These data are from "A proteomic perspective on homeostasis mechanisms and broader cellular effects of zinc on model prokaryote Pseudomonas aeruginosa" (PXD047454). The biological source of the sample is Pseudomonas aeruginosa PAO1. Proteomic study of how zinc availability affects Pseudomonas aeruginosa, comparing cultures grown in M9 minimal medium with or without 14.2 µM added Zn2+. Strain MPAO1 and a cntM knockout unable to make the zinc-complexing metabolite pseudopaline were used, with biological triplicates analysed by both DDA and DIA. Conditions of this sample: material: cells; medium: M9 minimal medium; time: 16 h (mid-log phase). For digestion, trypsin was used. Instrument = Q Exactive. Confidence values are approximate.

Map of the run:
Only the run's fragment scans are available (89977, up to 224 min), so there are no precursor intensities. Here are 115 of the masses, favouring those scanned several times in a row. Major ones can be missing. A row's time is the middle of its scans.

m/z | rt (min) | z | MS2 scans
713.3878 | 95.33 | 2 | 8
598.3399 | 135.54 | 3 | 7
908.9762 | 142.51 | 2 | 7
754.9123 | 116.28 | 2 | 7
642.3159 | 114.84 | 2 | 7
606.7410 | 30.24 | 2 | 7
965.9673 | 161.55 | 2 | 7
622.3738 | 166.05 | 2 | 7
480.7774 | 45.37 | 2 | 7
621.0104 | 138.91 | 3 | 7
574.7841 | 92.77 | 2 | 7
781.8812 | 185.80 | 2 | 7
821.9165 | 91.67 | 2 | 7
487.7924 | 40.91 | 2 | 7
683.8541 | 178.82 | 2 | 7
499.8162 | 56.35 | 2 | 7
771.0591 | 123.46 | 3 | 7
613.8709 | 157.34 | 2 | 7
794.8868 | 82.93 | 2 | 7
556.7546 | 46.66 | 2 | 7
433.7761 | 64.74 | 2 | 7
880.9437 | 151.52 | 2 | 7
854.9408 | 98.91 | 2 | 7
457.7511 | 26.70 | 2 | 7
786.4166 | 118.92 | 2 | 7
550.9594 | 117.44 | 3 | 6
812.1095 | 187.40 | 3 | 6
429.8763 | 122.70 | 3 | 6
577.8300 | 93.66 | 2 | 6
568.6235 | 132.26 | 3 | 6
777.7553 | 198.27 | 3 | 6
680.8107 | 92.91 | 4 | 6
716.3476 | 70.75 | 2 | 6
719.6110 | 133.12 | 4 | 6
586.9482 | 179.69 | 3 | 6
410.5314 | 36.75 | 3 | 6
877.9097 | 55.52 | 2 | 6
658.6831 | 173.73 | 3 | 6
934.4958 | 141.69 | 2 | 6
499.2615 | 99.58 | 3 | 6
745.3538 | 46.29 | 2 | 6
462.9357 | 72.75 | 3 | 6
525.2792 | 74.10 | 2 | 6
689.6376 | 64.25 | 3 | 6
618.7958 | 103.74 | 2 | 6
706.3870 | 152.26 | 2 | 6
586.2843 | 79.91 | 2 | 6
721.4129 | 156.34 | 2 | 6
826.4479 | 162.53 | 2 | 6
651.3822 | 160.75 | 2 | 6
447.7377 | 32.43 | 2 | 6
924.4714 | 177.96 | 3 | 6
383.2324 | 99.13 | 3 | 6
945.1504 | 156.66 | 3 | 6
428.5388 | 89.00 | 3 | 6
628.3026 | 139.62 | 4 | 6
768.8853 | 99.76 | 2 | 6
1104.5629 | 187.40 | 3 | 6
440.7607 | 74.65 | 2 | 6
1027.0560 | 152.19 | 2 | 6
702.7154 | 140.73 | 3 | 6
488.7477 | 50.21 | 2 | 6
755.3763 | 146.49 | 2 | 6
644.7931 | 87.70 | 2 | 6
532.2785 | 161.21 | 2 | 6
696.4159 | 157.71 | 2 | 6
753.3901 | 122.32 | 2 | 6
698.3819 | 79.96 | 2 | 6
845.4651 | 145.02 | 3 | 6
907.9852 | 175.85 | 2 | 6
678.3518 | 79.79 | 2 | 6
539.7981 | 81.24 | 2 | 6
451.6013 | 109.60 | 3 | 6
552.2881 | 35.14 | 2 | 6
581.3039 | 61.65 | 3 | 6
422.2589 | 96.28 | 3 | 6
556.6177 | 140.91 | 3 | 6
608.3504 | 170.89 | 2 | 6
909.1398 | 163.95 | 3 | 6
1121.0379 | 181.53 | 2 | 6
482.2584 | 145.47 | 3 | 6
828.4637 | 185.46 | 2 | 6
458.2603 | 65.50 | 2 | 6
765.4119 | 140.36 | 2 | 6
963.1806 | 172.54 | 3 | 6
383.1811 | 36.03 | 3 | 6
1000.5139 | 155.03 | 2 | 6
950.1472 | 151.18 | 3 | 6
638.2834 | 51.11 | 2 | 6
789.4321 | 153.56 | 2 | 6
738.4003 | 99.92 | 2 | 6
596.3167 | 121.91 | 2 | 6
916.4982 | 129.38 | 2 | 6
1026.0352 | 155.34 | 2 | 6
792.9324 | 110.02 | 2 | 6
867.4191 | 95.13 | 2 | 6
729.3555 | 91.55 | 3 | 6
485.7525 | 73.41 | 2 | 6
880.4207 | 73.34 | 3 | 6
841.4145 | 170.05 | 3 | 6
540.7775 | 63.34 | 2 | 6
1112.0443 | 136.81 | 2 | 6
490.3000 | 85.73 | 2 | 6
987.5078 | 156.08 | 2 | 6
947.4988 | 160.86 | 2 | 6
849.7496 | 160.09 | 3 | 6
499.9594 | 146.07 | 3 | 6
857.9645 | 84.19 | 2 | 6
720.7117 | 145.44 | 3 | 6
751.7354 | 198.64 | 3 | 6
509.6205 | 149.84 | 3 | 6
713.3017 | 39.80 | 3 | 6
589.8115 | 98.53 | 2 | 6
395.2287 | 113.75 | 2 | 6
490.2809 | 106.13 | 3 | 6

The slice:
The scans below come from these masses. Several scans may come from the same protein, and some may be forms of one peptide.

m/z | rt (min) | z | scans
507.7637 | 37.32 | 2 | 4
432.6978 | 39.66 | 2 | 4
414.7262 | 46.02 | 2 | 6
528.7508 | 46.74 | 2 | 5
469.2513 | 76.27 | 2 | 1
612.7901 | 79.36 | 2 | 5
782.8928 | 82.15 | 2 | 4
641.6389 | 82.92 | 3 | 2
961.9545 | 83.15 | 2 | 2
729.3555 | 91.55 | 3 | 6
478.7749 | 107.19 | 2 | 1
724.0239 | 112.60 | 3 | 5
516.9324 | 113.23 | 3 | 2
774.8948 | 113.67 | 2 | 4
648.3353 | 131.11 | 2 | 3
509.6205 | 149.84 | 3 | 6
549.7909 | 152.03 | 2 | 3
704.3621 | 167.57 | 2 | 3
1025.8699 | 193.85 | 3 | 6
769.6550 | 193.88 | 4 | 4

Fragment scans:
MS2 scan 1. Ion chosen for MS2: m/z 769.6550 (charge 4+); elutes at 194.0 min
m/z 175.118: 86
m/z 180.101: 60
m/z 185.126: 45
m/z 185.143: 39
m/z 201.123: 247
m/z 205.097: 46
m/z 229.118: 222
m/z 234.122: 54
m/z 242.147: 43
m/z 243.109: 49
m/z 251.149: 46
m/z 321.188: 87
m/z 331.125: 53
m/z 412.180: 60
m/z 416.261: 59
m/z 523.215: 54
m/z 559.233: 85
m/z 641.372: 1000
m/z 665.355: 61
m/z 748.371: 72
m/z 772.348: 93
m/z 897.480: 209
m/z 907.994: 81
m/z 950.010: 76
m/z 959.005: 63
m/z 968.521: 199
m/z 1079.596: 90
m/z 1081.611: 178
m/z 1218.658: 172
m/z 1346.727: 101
Putative peptide: VEGGTDVNFGALTNQLLQHLAQQPGAQIR, probability 90%
Marked peaks:
y1: 175.118
int AL: 185.126
a2: 201.123
int FG: 205.097
b2: 229.118
int QL: 242.147
int NQ: 243.109
int HL: 251.149
y6 2+: 321.188
int GGTD: 331.125
y3: 416.261
b6: 559.233
y6: 641.372
y12-NH3 2+: 665.355
b8: 772.348
y8: 897.480
y16 2+: 907.994
y17-NH3 2+: 950.010
y9: 968.521
y10: 1081.611
y11: 1218.658
y12: 1346.727

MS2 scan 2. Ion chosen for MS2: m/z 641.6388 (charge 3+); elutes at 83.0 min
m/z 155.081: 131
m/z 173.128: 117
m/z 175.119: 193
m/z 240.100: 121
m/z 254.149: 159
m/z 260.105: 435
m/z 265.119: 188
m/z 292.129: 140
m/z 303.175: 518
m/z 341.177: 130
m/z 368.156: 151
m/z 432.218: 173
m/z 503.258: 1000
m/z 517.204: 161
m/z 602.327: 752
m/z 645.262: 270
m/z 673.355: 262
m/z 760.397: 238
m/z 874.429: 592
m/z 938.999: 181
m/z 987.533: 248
Putative peptide: MQEQQYQLNSAVAEQR, probability 99%
Marked peaks:
y1: 175.119
b2: 260.105
int QY: 292.129
y2: 303.175
y3: 432.218
y4: 503.258
b4: 517.204
y5: 602.327
b5: 645.262
y6: 673.355
y7: 760.397
y8: 874.429
y9: 987.533

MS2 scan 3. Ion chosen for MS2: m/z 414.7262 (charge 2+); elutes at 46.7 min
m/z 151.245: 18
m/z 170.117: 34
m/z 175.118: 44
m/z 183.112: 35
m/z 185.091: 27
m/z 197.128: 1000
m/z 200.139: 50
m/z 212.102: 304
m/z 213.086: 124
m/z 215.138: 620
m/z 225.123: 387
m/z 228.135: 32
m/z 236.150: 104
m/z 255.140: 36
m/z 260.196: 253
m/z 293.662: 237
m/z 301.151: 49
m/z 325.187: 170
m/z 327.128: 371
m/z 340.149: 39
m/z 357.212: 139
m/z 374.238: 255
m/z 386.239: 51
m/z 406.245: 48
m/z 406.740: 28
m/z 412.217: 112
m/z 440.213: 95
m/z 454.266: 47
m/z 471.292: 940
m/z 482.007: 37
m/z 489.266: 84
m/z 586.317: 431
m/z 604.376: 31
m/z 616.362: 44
Putative peptide: ELDPNLK, probability 80%
Marked peaks:
int DP-CO: 185.091
int NL-CO: 200.139
int PN: 212.102
int DP: 213.086
a2: 215.138
b2-H2O: 225.123
int NL: 228.135
y4 2+: 236.150
y2: 260.196
y5 2+: 293.662
int PNL: 325.187
int DPN: 327.128
b3-H2O: 340.149
y3-NH3: 357.212
y3: 374.238
int LDPN: 440.213
y4-NH3: 454.266
y4: 471.292
y5: 586.317

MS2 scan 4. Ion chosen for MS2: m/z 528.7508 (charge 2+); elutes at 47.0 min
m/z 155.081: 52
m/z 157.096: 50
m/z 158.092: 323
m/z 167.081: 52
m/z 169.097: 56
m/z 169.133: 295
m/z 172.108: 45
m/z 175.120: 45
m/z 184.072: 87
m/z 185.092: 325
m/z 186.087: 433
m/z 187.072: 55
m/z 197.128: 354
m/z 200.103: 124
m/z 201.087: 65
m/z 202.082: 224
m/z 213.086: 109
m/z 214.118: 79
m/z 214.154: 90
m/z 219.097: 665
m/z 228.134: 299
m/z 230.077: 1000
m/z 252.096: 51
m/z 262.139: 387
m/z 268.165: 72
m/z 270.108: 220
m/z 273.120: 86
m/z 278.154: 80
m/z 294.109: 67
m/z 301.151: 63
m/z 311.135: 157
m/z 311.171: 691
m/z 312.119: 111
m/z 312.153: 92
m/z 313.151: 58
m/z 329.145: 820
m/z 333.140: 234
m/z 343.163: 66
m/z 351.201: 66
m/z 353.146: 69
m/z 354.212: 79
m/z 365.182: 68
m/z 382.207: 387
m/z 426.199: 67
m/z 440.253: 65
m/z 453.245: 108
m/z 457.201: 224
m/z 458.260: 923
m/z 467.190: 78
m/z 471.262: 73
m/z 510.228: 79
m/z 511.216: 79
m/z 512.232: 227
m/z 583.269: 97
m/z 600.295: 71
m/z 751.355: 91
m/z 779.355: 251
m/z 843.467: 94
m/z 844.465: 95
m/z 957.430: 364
Putative peptide: NDVQAPVNAE, probability 99%
Marked peaks:
y2-H2O: 201.087
a2: 202.082
y2: 219.097
b2: 230.077
int APV: 268.165
a3: 301.151
b3-H2O: 311.135
int PVN: 311.171
b3-NH3: 312.119
b3: 329.145
y3: 333.140
int DVQ: 343.163
int APVN: 382.207
b4: 457.201
b5-H2O: 510.228
b5-NH3: 511.216
y5-NH3: 512.232
y6-NH3: 583.269
y6: 600.295

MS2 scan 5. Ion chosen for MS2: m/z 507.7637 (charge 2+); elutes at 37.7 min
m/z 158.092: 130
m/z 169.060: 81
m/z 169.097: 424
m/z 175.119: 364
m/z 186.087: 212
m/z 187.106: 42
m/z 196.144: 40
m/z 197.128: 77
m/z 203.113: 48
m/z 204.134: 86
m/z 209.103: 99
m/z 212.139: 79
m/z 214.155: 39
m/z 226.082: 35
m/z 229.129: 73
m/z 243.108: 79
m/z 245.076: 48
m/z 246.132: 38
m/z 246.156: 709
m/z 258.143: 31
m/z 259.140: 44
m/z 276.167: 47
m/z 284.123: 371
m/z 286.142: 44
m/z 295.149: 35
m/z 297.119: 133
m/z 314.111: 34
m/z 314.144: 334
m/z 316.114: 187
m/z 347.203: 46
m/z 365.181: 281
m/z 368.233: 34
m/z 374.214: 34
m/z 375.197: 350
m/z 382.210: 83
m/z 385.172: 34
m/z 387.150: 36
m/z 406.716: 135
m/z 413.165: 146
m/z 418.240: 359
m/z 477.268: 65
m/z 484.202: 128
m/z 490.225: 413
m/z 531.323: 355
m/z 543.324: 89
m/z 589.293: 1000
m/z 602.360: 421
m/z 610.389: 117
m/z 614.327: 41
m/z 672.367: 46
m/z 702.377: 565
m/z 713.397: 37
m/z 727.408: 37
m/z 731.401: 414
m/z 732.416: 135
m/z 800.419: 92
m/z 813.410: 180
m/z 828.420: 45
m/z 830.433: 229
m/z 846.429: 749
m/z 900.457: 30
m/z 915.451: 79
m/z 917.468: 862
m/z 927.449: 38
Putative peptide: PADEAIAATR, probability 99%
Marked peaks:
y1-NH3: 158.092
b2: 169.097
y1: 175.119
int DE: 245.076
y2-NH3: 259.140
y2: 276.167
b3: 284.123
int ADE: 316.114
y3: 347.203
a4: 385.172
int ADEA: 387.150
b4: 413.165
y4: 418.240
b5: 484.202
y5: 531.323
y6: 602.360
y7-H2O: 713.397
y7: 731.401
y8-H2O: 828.420
y8: 846.429
y9: 917.468

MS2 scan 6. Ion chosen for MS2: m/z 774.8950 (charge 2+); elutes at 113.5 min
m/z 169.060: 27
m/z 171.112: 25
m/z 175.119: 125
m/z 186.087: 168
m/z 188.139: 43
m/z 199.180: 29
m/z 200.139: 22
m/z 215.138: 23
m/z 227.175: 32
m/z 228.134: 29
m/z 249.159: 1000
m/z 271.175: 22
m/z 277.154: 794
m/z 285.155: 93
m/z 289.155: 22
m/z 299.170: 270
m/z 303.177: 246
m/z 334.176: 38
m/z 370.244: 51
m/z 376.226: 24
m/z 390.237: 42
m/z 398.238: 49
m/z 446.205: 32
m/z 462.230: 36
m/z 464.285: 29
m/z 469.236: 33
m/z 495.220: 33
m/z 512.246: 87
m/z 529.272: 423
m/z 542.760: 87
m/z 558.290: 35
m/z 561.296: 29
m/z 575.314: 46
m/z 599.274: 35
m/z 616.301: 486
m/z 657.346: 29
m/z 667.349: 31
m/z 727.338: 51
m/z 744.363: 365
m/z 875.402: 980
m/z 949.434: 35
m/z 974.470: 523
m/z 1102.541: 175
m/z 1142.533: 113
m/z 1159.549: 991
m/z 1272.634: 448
Putative peptide: YLIGQVMQSPEQR, probability 99%
Marked peaks:
int IG: 171.112
y1: 175.119
int GQ: 186.087
int LI-CO: 199.180
int QV-CO: 200.139
int LI: 227.175
int QV: 228.134
a2: 249.159
b2: 277.154
int GQV: 285.155
int IGQ: 299.170
y2: 303.177
b3: 390.237
int IGQV: 398.238
int VMQS: 446.205
y4-NH3: 512.246
y4: 529.272
y9-H2O 2+: 542.760
b5-NH3: 558.290
b5: 575.314
y5-NH3: 599.274
y5: 616.301
y6-NH3: 727.338
y6: 744.363
y7: 875.402
y8: 974.470
y10-NH3: 1142.533
y10: 1159.549
y11: 1272.634

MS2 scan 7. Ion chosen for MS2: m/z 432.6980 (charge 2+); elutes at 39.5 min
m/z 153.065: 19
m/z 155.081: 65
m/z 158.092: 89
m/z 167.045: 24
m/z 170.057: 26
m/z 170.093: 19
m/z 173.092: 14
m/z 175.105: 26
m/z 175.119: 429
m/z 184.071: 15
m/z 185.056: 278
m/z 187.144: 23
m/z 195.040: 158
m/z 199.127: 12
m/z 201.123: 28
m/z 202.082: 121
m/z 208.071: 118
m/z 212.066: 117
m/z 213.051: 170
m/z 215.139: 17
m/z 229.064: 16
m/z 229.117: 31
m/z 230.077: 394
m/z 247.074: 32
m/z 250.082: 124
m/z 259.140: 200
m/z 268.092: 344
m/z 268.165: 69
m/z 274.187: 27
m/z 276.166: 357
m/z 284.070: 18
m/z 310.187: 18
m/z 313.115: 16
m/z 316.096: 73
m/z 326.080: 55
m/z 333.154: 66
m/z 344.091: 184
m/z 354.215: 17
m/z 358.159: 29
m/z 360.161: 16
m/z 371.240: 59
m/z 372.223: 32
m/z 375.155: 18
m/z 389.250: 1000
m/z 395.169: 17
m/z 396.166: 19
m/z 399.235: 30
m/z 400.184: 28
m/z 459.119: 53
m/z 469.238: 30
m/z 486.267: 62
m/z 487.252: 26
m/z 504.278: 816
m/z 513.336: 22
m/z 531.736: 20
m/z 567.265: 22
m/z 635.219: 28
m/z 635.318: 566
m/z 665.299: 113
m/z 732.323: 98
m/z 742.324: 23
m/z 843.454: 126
Putative peptide: DNMDLTR, probability 99%
Marked peaks:
y1-NH3: 158.092
y1: 175.119
int LT-CO: 187.144
int DL-CO: 201.123
a2: 202.082
b2-H2O: 212.066
b2-NH3: 213.051
int LT: 215.139
int DL: 229.117
b2: 230.077
int MD: 247.074
y2-NH3: 259.140
y2: 276.166
b3-NH3: 344.091
int MDL: 360.161
y3-H2O: 371.240
y3-NH3: 372.223
y3: 389.250
b4-NH3: 459.119
y4-H2O: 486.267
y4-NH3: 487.252
y4: 504.278
y5: 635.318

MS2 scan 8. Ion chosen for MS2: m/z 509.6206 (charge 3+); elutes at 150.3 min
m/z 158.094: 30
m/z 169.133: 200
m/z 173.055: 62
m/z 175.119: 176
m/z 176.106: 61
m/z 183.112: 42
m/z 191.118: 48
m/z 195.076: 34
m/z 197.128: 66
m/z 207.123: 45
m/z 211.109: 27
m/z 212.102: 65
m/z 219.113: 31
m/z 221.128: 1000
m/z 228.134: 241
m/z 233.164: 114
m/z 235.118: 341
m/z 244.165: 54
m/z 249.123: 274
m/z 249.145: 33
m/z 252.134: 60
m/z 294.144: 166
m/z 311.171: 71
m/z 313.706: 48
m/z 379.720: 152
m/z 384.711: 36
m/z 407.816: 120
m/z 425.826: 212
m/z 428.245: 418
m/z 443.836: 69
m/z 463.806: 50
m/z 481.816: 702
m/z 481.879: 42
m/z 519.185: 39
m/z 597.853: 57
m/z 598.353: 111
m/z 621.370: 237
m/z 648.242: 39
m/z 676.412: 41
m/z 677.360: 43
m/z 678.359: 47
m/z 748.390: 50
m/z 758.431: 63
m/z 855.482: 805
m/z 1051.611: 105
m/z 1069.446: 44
Putative peptide: TFINPVPHLSFVR, probability 99%
Marked peaks:
y1-NH3: 158.094
int PV-CO: 169.133
y1: 175.119
int PV: 197.128
int PH-CO: 207.123
int NP: 212.102
a2: 221.128
int IN: 228.134
int PH: 235.118
b2: 249.123
int NPV: 311.171
y6 2+: 379.720
y7 2+: 428.245
y5: 621.370
y6: 758.431
y7: 855.482
y9: 1051.611

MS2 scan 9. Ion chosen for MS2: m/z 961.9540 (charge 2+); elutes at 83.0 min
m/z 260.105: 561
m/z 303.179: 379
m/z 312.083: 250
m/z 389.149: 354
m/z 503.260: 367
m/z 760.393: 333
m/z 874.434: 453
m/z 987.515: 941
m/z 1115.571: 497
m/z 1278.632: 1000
Same neutral mass as scan 2, in a different charge state and at about the same time. Shared peaks include that scan's b2, y2, y4, y7, y8 and y9.
Putative peptide: MQEQQYQLNSAVAEQR, probability 99%
Marked peaks:
b2: 260.105
y2: 303.179
b3: 389.149
y4: 503.260
y7: 760.393
y8: 874.434
y9: 987.515
y10: 1115.571
y11: 1278.632

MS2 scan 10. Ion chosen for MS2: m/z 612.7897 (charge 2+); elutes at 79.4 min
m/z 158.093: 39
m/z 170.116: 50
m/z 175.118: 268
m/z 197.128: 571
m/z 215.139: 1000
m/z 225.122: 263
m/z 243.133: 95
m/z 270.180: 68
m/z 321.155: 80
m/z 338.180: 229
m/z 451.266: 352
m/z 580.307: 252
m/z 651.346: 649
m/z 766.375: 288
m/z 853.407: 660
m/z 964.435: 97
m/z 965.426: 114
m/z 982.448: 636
Putative peptide: ELESDAELYR, probability 99%
Marked peaks:
y1-NH3: 158.093
y1: 175.118
a2: 215.139
b2-H2O: 225.122
b2: 243.133
y2-NH3: 321.155
y2: 338.180
y3: 451.266
y4: 580.307
y5: 651.346
y6: 766.375
y7: 853.407
y8-H2O: 964.435
y8-NH3: 965.426
y8: 982.448

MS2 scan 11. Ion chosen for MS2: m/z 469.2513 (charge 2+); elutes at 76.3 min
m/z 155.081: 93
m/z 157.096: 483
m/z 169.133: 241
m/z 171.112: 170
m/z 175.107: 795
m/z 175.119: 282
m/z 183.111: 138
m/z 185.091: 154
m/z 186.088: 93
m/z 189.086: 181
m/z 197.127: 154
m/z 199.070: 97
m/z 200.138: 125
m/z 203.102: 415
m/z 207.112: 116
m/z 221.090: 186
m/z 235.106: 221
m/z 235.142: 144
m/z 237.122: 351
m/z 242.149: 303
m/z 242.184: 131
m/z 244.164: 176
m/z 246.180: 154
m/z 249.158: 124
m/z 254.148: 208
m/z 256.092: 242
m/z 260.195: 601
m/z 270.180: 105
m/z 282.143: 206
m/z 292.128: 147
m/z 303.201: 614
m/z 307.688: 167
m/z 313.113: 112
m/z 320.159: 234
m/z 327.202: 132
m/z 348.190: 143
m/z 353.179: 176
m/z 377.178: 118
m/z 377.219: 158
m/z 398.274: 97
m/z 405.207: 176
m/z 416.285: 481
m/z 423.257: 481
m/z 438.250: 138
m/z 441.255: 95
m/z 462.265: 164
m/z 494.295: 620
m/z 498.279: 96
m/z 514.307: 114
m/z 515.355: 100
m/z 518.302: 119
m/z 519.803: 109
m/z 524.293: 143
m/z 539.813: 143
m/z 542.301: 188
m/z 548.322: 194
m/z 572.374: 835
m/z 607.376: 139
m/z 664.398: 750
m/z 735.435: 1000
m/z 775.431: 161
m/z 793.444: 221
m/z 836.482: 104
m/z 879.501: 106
Putative peptide: GSEGIAYLK, probability 99%
Marked peaks:
int GIA: 242.149
y2-H2O: 242.184
b3-H2O: 256.092
y2: 260.195
b4-H2O: 313.113
int IAY: 348.190
y3: 423.257
y4: 494.295
y5: 607.376
y6: 664.398
y7-H2O: 775.431
y7: 793.444

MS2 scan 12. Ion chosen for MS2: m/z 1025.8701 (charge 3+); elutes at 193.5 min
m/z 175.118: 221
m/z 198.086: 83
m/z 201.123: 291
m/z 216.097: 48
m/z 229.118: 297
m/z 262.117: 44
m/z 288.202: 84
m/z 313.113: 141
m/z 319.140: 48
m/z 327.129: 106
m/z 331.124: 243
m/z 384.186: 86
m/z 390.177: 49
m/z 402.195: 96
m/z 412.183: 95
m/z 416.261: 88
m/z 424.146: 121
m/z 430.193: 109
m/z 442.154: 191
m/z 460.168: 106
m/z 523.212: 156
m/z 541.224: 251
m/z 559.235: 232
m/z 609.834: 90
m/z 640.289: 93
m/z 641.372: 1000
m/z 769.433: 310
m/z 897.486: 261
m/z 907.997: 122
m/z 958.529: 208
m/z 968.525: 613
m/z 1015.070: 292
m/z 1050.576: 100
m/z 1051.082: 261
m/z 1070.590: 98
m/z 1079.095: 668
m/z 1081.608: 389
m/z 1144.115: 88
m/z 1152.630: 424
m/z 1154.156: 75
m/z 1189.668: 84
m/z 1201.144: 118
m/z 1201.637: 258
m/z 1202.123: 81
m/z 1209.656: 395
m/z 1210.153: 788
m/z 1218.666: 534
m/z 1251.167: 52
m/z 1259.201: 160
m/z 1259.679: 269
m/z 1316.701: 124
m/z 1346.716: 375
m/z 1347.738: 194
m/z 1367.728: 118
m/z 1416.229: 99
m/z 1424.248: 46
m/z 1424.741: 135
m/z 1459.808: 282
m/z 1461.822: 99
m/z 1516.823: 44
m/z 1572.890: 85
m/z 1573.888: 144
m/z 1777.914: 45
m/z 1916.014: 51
Same neutral mass as scan 1, at another charge. The peaks in common include that scan's y3, y6, y8, y9, y10, y11, y12 and y16 2+.
Putative peptide: VEGGTDVNFGALTNQLLQHLAQQPGAQIR, probability 99%
Marked peaks:
y1: 175.118
int TN-H2O: 198.086
a2: 201.123
int TN: 216.097
b2: 229.118
int NF: 262.117
y2: 288.202
int NFG: 319.140
int GGTD: 331.124
int NFGA: 390.177
y3: 416.261
int TDVN: 430.193
b6-H2O: 541.224
b6: 559.235
y11 2+: 609.834
b7-H2O: 640.289
y6: 641.372
y7: 769.433
y8: 897.486
y16 2+: 907.997
y17 2+: 958.529
y9: 968.525
y18 2+: 1015.070
y19 2+: 1050.576
y20-NH3 2+: 1070.590
y20 2+: 1079.095
y10: 1081.608
y21-NH3 2+: 1144.115
y21 2+: 1152.630
y22-NH3 2+: 1201.144
y11-NH3: 1201.637
y22 2+: 1209.656
y22 2+ 13C: 1210.153
y11: 1218.666
y23 2+: 1259.201
y24 2+: 1316.701
y12: 1346.716
y27 2+: 1424.248
y27 2+ 13C: 1424.741
y13: 1459.808
y14: 1572.890
y14 13C: 1573.888

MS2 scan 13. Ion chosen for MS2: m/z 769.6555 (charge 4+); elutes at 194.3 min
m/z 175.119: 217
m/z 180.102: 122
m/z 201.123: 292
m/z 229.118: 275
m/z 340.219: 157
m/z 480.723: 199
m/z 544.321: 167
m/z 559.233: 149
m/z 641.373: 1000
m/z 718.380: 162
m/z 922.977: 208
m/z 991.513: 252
Same precursor as scan 1 and at about the same time. Recurring here: that scan's b2, b6, y1 and y6.
Putative peptide: VEGGTDVNFGALTNQLLQHLAQQPGAQIR, probability 60%
Marked peaks:
y1: 175.119
a2: 201.123
b2: 229.118
y5: 544.321
b6: 559.233
y6: 641.373

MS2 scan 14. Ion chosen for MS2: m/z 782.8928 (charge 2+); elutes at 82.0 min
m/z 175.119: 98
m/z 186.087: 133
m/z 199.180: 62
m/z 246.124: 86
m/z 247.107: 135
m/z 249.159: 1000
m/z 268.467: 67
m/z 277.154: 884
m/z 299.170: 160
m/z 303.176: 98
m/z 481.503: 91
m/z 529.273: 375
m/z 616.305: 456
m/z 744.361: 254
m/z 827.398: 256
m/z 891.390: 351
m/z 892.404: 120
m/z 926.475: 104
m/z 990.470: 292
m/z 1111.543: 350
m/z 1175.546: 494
Compared with scan 6, this peptide measures about 16.00 Da heavier. Recurring here: that scan's b2, y1, y2, y4, y5 and y6. Moved by the same mass: that scan's y7 to 891.390, y8 to 990.470, y10 to 1175.546.
Putative peptide: YLIGQVM(ox)QSPEQR, probability 99%
Marked peaks:
y1: 175.119
int GQ: 186.087
a2: 249.159
b2: 277.154
int IGQ: 299.170
y2: 303.176
y4: 529.273
y5: 616.305
y6: 744.361
y7-CH4SO: 827.398
y7: 891.390
y8: 990.470
y10-CH4SO: 1111.543
y10: 1175.546

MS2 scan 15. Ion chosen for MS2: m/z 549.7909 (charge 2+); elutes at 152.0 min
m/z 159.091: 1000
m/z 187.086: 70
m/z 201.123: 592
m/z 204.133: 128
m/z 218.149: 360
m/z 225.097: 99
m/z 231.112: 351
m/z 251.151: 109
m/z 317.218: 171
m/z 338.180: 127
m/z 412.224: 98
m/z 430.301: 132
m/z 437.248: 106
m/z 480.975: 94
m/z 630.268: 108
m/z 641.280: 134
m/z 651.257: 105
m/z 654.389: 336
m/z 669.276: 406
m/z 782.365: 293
Putative peptide: (pyro)-QFWSHLVAK, probability 99%
Marked peaks:
W immonium: 159.091
y2-NH3: 201.123
y2: 218.149
int SH: 225.097
a2: 231.112
int HL: 251.151
y3: 317.218
int SHL: 338.180
y7-NH3 2+: 412.224
y4: 430.301
int SHLV: 437.248
a5: 641.280
y6: 654.389
b5: 669.276
b6: 782.365

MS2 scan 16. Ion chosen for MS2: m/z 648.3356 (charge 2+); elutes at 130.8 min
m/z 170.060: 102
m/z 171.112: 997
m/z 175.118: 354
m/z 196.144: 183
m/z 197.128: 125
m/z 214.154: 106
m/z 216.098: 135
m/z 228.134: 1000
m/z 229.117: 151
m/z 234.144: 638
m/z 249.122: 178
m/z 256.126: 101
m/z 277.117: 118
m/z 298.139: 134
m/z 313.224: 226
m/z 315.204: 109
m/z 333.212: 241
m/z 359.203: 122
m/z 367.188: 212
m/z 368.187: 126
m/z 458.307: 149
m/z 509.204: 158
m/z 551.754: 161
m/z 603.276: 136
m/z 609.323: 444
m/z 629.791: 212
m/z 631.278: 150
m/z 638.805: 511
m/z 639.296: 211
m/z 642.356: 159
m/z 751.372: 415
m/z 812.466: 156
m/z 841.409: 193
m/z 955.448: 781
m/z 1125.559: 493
Putative peptide: AVGINTMFEVSK, probability 99%
Marked peaks:
b2: 171.112
int NT: 216.098
b3: 228.134
int EV: 229.117
y2: 234.144
int FE-CO: 249.122
int FE: 277.117
y3-H2O: 315.204
y3: 333.212
int TMFE: 509.204
y5: 609.323
y7: 841.409
y8: 955.448
y10: 1125.559

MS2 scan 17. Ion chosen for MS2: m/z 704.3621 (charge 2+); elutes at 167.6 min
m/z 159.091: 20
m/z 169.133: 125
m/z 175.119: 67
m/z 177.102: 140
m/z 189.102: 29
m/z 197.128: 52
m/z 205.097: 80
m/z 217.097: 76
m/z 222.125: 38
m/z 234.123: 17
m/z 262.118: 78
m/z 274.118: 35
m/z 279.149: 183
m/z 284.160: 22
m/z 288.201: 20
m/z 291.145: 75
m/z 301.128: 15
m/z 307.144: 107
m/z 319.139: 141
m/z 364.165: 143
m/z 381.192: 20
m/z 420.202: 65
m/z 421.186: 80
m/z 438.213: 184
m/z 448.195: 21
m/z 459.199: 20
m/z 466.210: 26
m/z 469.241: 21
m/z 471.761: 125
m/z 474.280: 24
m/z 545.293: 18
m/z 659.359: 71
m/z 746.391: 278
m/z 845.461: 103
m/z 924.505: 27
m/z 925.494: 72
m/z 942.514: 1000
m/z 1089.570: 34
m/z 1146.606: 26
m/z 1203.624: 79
Putative peptide: GFGGFPVSGQWLR, probability 99%
Marked peaks:
W immonium: 159.091
int PV-CO: 169.133
y1: 175.119
a2: 177.102
int PV: 197.128
b2: 205.097
a3: 234.123
b3: 262.118
int PVS: 284.160
y2: 288.201
a4: 291.145
b4-H2O: 301.128
b4: 319.139
a5: 438.213
b5-H2O: 448.195
int SGQW: 459.199
b5: 466.210
int PVSGQ: 469.241
y8 2+: 471.761
y3: 474.280
y9 2+: 545.293
y5: 659.359
y6: 746.391
y7: 845.461
y8-H2O: 924.505
y8-NH3: 925.494
y8: 942.514
y10: 1146.606
y11: 1203.624

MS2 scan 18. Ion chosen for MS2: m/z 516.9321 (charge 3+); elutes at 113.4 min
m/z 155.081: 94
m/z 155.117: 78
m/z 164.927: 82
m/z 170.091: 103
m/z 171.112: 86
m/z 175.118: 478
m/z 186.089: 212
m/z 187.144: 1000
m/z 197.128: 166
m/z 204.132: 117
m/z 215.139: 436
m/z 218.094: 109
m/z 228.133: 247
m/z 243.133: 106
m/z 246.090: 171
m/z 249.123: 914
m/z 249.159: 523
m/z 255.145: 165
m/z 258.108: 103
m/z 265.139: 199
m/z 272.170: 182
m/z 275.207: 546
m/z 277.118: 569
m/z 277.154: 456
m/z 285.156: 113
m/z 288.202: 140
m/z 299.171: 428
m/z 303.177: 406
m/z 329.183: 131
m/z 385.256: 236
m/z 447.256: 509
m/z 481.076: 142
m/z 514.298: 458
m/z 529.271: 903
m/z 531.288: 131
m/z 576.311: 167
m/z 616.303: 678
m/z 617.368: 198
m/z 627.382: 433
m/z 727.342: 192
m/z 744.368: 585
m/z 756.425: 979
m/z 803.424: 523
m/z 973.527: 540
Same neutral mass as scan 6, at another charge and at about the same time. The peaks in common include scan 6's b2, y1, y2, y4, y5 and y6.
Putative peptide: YLIGQVMQSPEQR, probability 99%
Marked peaks:
y1: 175.118
a2: 249.159
y4 2+: 265.139
b2: 277.154
int GQV: 285.156
int IGQ: 299.171
y2: 303.177
b4: 447.256
y4: 529.271
y5: 616.303
y6-NH3: 727.342
y6: 744.368

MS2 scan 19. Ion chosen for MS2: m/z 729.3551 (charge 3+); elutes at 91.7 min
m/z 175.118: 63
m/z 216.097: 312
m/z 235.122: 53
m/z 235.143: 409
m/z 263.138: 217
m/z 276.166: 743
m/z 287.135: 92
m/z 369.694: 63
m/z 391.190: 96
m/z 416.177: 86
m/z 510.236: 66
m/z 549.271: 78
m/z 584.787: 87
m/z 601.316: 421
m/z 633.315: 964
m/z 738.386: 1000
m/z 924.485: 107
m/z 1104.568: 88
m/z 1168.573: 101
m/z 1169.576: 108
Putative peptide: VYSQAEVGSPPM(ox)SVPHLDTR, probability 90%
Marked peaks:
y1: 175.118
int SQ: 216.097
a2: 235.143
b2: 263.138
y2: 276.166
int SQA: 287.135
y6 2+: 369.694
y3: 391.190
int SQAE: 416.177
y10 2+: 584.787
y11-CH4SO 2+: 601.316
y11 2+: 633.315
y6: 738.386
y8: 924.485
y10-CH4SO: 1104.568
y10: 1168.573
y10 13C: 1169.576

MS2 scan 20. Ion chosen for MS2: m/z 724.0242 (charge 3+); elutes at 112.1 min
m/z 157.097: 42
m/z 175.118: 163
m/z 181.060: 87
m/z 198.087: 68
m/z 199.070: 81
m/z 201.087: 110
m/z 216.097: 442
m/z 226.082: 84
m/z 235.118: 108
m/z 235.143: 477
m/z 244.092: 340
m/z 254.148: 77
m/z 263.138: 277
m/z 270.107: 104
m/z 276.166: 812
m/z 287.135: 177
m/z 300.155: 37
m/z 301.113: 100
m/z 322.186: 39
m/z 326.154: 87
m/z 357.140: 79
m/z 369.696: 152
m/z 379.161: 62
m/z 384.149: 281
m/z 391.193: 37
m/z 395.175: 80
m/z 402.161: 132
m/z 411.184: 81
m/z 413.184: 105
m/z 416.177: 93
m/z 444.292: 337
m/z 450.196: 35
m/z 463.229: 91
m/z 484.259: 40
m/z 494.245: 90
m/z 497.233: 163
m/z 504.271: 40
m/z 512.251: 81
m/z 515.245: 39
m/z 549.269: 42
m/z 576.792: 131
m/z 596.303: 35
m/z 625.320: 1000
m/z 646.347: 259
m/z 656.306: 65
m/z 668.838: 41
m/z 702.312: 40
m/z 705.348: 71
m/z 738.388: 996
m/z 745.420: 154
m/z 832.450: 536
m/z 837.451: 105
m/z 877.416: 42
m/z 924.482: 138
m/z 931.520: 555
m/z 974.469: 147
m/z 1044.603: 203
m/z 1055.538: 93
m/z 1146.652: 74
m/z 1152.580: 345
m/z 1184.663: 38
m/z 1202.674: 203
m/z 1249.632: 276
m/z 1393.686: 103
Relative to scan 19, the neutral mass is about 15.99 Da lighter. Recurring here: that scan's b2, y1, y2, y3, y6, y6 2+ and y8. Shifted by that mass, divided by the ion's charge: that scan's y10 to 1152.580, y10 2+ to 576.792, y11 2+ to 625.320.
Putative peptide: VYSQAEVGSPPMSVPHLDTR, probability 99%
Marked peaks:
int VG: 157.097
y1: 175.118
int SQ-H2O: 198.087
int AE: 201.087
int SQ: 216.097
int PH: 235.118
a2: 235.143
b2: 263.138
y2: 276.166
int SQA: 287.135
int AEV: 300.155
int PPM: 326.154
y6 2+: 369.696
int YSQ: 379.161
y3: 391.193
int SPPM: 413.184
int SQAE: 416.177
int YSQA: 450.196
int PHLD: 463.229
y4: 504.271
int PPMSV: 512.251
b5: 549.269
y10 2+: 576.792
y11 2+: 625.320
y12 2+: 668.838
y6: 738.388
y7: 837.451
y8: 924.482
y10: 1152.580
y11: 1249.632
y13: 1393.686
Likely interfering peptide: NEGTIVSVSDGIVR, charge 2, m/z 723.38; its peaks: b2 244.092, b3 301.113, b4 402.161, y4 444.292, b5 515.245, y6 646.347, y7 745.420, y8 832.450, y9 931.520, y10 1044.603, y12 1202.674

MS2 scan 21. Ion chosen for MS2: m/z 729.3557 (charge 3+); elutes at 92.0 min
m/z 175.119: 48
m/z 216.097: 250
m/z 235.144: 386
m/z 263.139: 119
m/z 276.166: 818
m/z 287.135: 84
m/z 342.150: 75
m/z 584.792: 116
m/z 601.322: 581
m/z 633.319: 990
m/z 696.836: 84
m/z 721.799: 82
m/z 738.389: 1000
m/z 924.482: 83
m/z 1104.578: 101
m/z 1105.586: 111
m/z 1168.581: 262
The same precursor as scan 19 and at about the same time. Shared peaks include that scan's b2, y1, y2, y6, y8, y10, y10 2+ and y11 2+.
Putative peptide: VYSQAEVGSPPM(ox)SVPHLDTR, probability 90%
Marked peaks:
y1: 175.119
int SQ: 216.097
a2: 235.144
b2: 263.139
y2: 276.166
int SQA: 287.135
int PPM(ox): 342.150
y10 2+: 584.792
y11-CH4SO 2+: 601.322
y11 2+: 633.319
y13-NH3 2+: 696.836
y6: 738.389
y8: 924.482
y10-CH4SO: 1104.578
y10-CH4SO 13C: 1105.586
y10: 1168.581

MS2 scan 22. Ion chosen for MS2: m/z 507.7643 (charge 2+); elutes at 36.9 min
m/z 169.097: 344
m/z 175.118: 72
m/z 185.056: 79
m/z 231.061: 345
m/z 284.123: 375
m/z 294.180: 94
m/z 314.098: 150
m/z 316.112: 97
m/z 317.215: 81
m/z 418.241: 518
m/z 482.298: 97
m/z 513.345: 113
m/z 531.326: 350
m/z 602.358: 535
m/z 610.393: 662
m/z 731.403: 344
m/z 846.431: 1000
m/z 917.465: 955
The same precursor as scan 5. Recurring here: scan 5's b3, y1, y4, y5, y6, y7, y8 and y9.
Putative peptide: PADEAIAATR, probability 99%
Marked peaks:
b2: 169.097
y1: 175.118
b3: 284.123
int ADE: 316.112
y4: 418.241
y5: 531.326
y6: 602.358
y7: 731.403
y8: 846.431
y9: 917.465

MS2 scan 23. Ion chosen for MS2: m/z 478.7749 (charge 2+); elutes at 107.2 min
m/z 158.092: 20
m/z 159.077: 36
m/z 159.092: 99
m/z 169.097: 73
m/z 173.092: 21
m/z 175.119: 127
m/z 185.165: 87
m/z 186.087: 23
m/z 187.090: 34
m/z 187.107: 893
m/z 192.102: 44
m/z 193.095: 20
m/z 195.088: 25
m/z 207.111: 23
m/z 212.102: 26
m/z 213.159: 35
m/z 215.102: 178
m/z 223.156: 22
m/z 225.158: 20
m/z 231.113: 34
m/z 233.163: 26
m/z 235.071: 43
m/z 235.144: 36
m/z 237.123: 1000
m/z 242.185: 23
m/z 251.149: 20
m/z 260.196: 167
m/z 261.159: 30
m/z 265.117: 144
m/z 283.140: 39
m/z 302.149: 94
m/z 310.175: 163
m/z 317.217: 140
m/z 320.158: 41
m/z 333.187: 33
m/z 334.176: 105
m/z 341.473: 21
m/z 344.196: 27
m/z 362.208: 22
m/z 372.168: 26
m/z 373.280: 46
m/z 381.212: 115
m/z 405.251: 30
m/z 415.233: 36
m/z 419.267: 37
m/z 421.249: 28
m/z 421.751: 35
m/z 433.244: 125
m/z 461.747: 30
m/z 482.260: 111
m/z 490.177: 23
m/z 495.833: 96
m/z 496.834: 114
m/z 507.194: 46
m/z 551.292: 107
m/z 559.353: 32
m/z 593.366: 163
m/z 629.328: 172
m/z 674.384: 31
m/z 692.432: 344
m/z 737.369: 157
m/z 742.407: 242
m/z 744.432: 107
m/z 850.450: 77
Putative peptide: TYVLYGIK, probability 50%
Marked peaks:
a2: 237.123
y2-H2O: 242.185
y2: 260.196
b2: 265.117
y3: 317.217
int LYG: 334.176
int VLYG: 433.244
y5: 593.366
y6: 692.432
Likely interfering peptide: DVLFTAYK, charge 2, m/z 478.76; its peaks: b2 215.102, y2 310.175, y3 381.212, y4 482.260, y5 629.328, y6 742.407

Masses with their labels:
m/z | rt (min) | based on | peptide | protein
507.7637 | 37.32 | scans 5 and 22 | PADEAIAATR | mqo2
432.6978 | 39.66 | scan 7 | DNMDLTR | mqo2
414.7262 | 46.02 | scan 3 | ELDPNLK (uncertain) | mqo2, if the peptide is right
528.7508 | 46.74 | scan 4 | NDVQAPVNAE | mqo2
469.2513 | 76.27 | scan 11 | GSEGIAYLK | mqo2
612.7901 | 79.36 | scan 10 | ELESDAELYR | mqo2
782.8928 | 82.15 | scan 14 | YLIGQVM(ox)QSPEQR | mqo2
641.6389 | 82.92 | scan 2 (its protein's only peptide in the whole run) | MQEQQYQLNSAVAEQR | PA2604 (rests on one peptide)
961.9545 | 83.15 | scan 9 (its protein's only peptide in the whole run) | MQEQQYQLNSAVAEQR | PA2604 (rests on one peptide)
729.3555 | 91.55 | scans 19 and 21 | VYSQAEVGSPPM(ox)SVPHLDTR | mqo2
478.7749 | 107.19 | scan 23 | TYVLYGIK (only a guess) | ArsC family reductase (Q9HXX5), if the peptide is right
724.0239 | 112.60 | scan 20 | VYSQAEVGSPPMSVPHLDTR | mqo2
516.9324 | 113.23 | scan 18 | YLIGQVMQSPEQR | mqo2
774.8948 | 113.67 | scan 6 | YLIGQVMQSPEQR | mqo2
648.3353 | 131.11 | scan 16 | AVGINTMFEVSK | mqo2
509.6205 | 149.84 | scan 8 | TFINPVPHLSFVR | mqo2
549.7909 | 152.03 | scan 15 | (pyro)-QFWSHLVAK | mqo2
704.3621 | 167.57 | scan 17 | GFGGFPVSGQWLR | mqo2
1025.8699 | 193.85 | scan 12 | VEGGTDVNFGALTNQLLQHLAQQPGAQIR | mqo2
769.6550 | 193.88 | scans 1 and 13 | VEGGTDVNFGALTNQLLQHLAQQPGAQIR | mqo2

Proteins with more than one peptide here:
- Scans 1, 4, 5, 6, 7, 8, 10, 11, 12, 14, 15, 16, 17, 18, 19, 20, 21 and 22: 12 peptides of Probable malate:quinone oxidoreductase 2 (mqo2, Q9HVF1). These scans cover residues 82-102, 110-131, 167-205, 262-274, 288-307, 354-373, 473-482 and 498-507 of its 507 residues. Scans 3 and 13 may belong here too.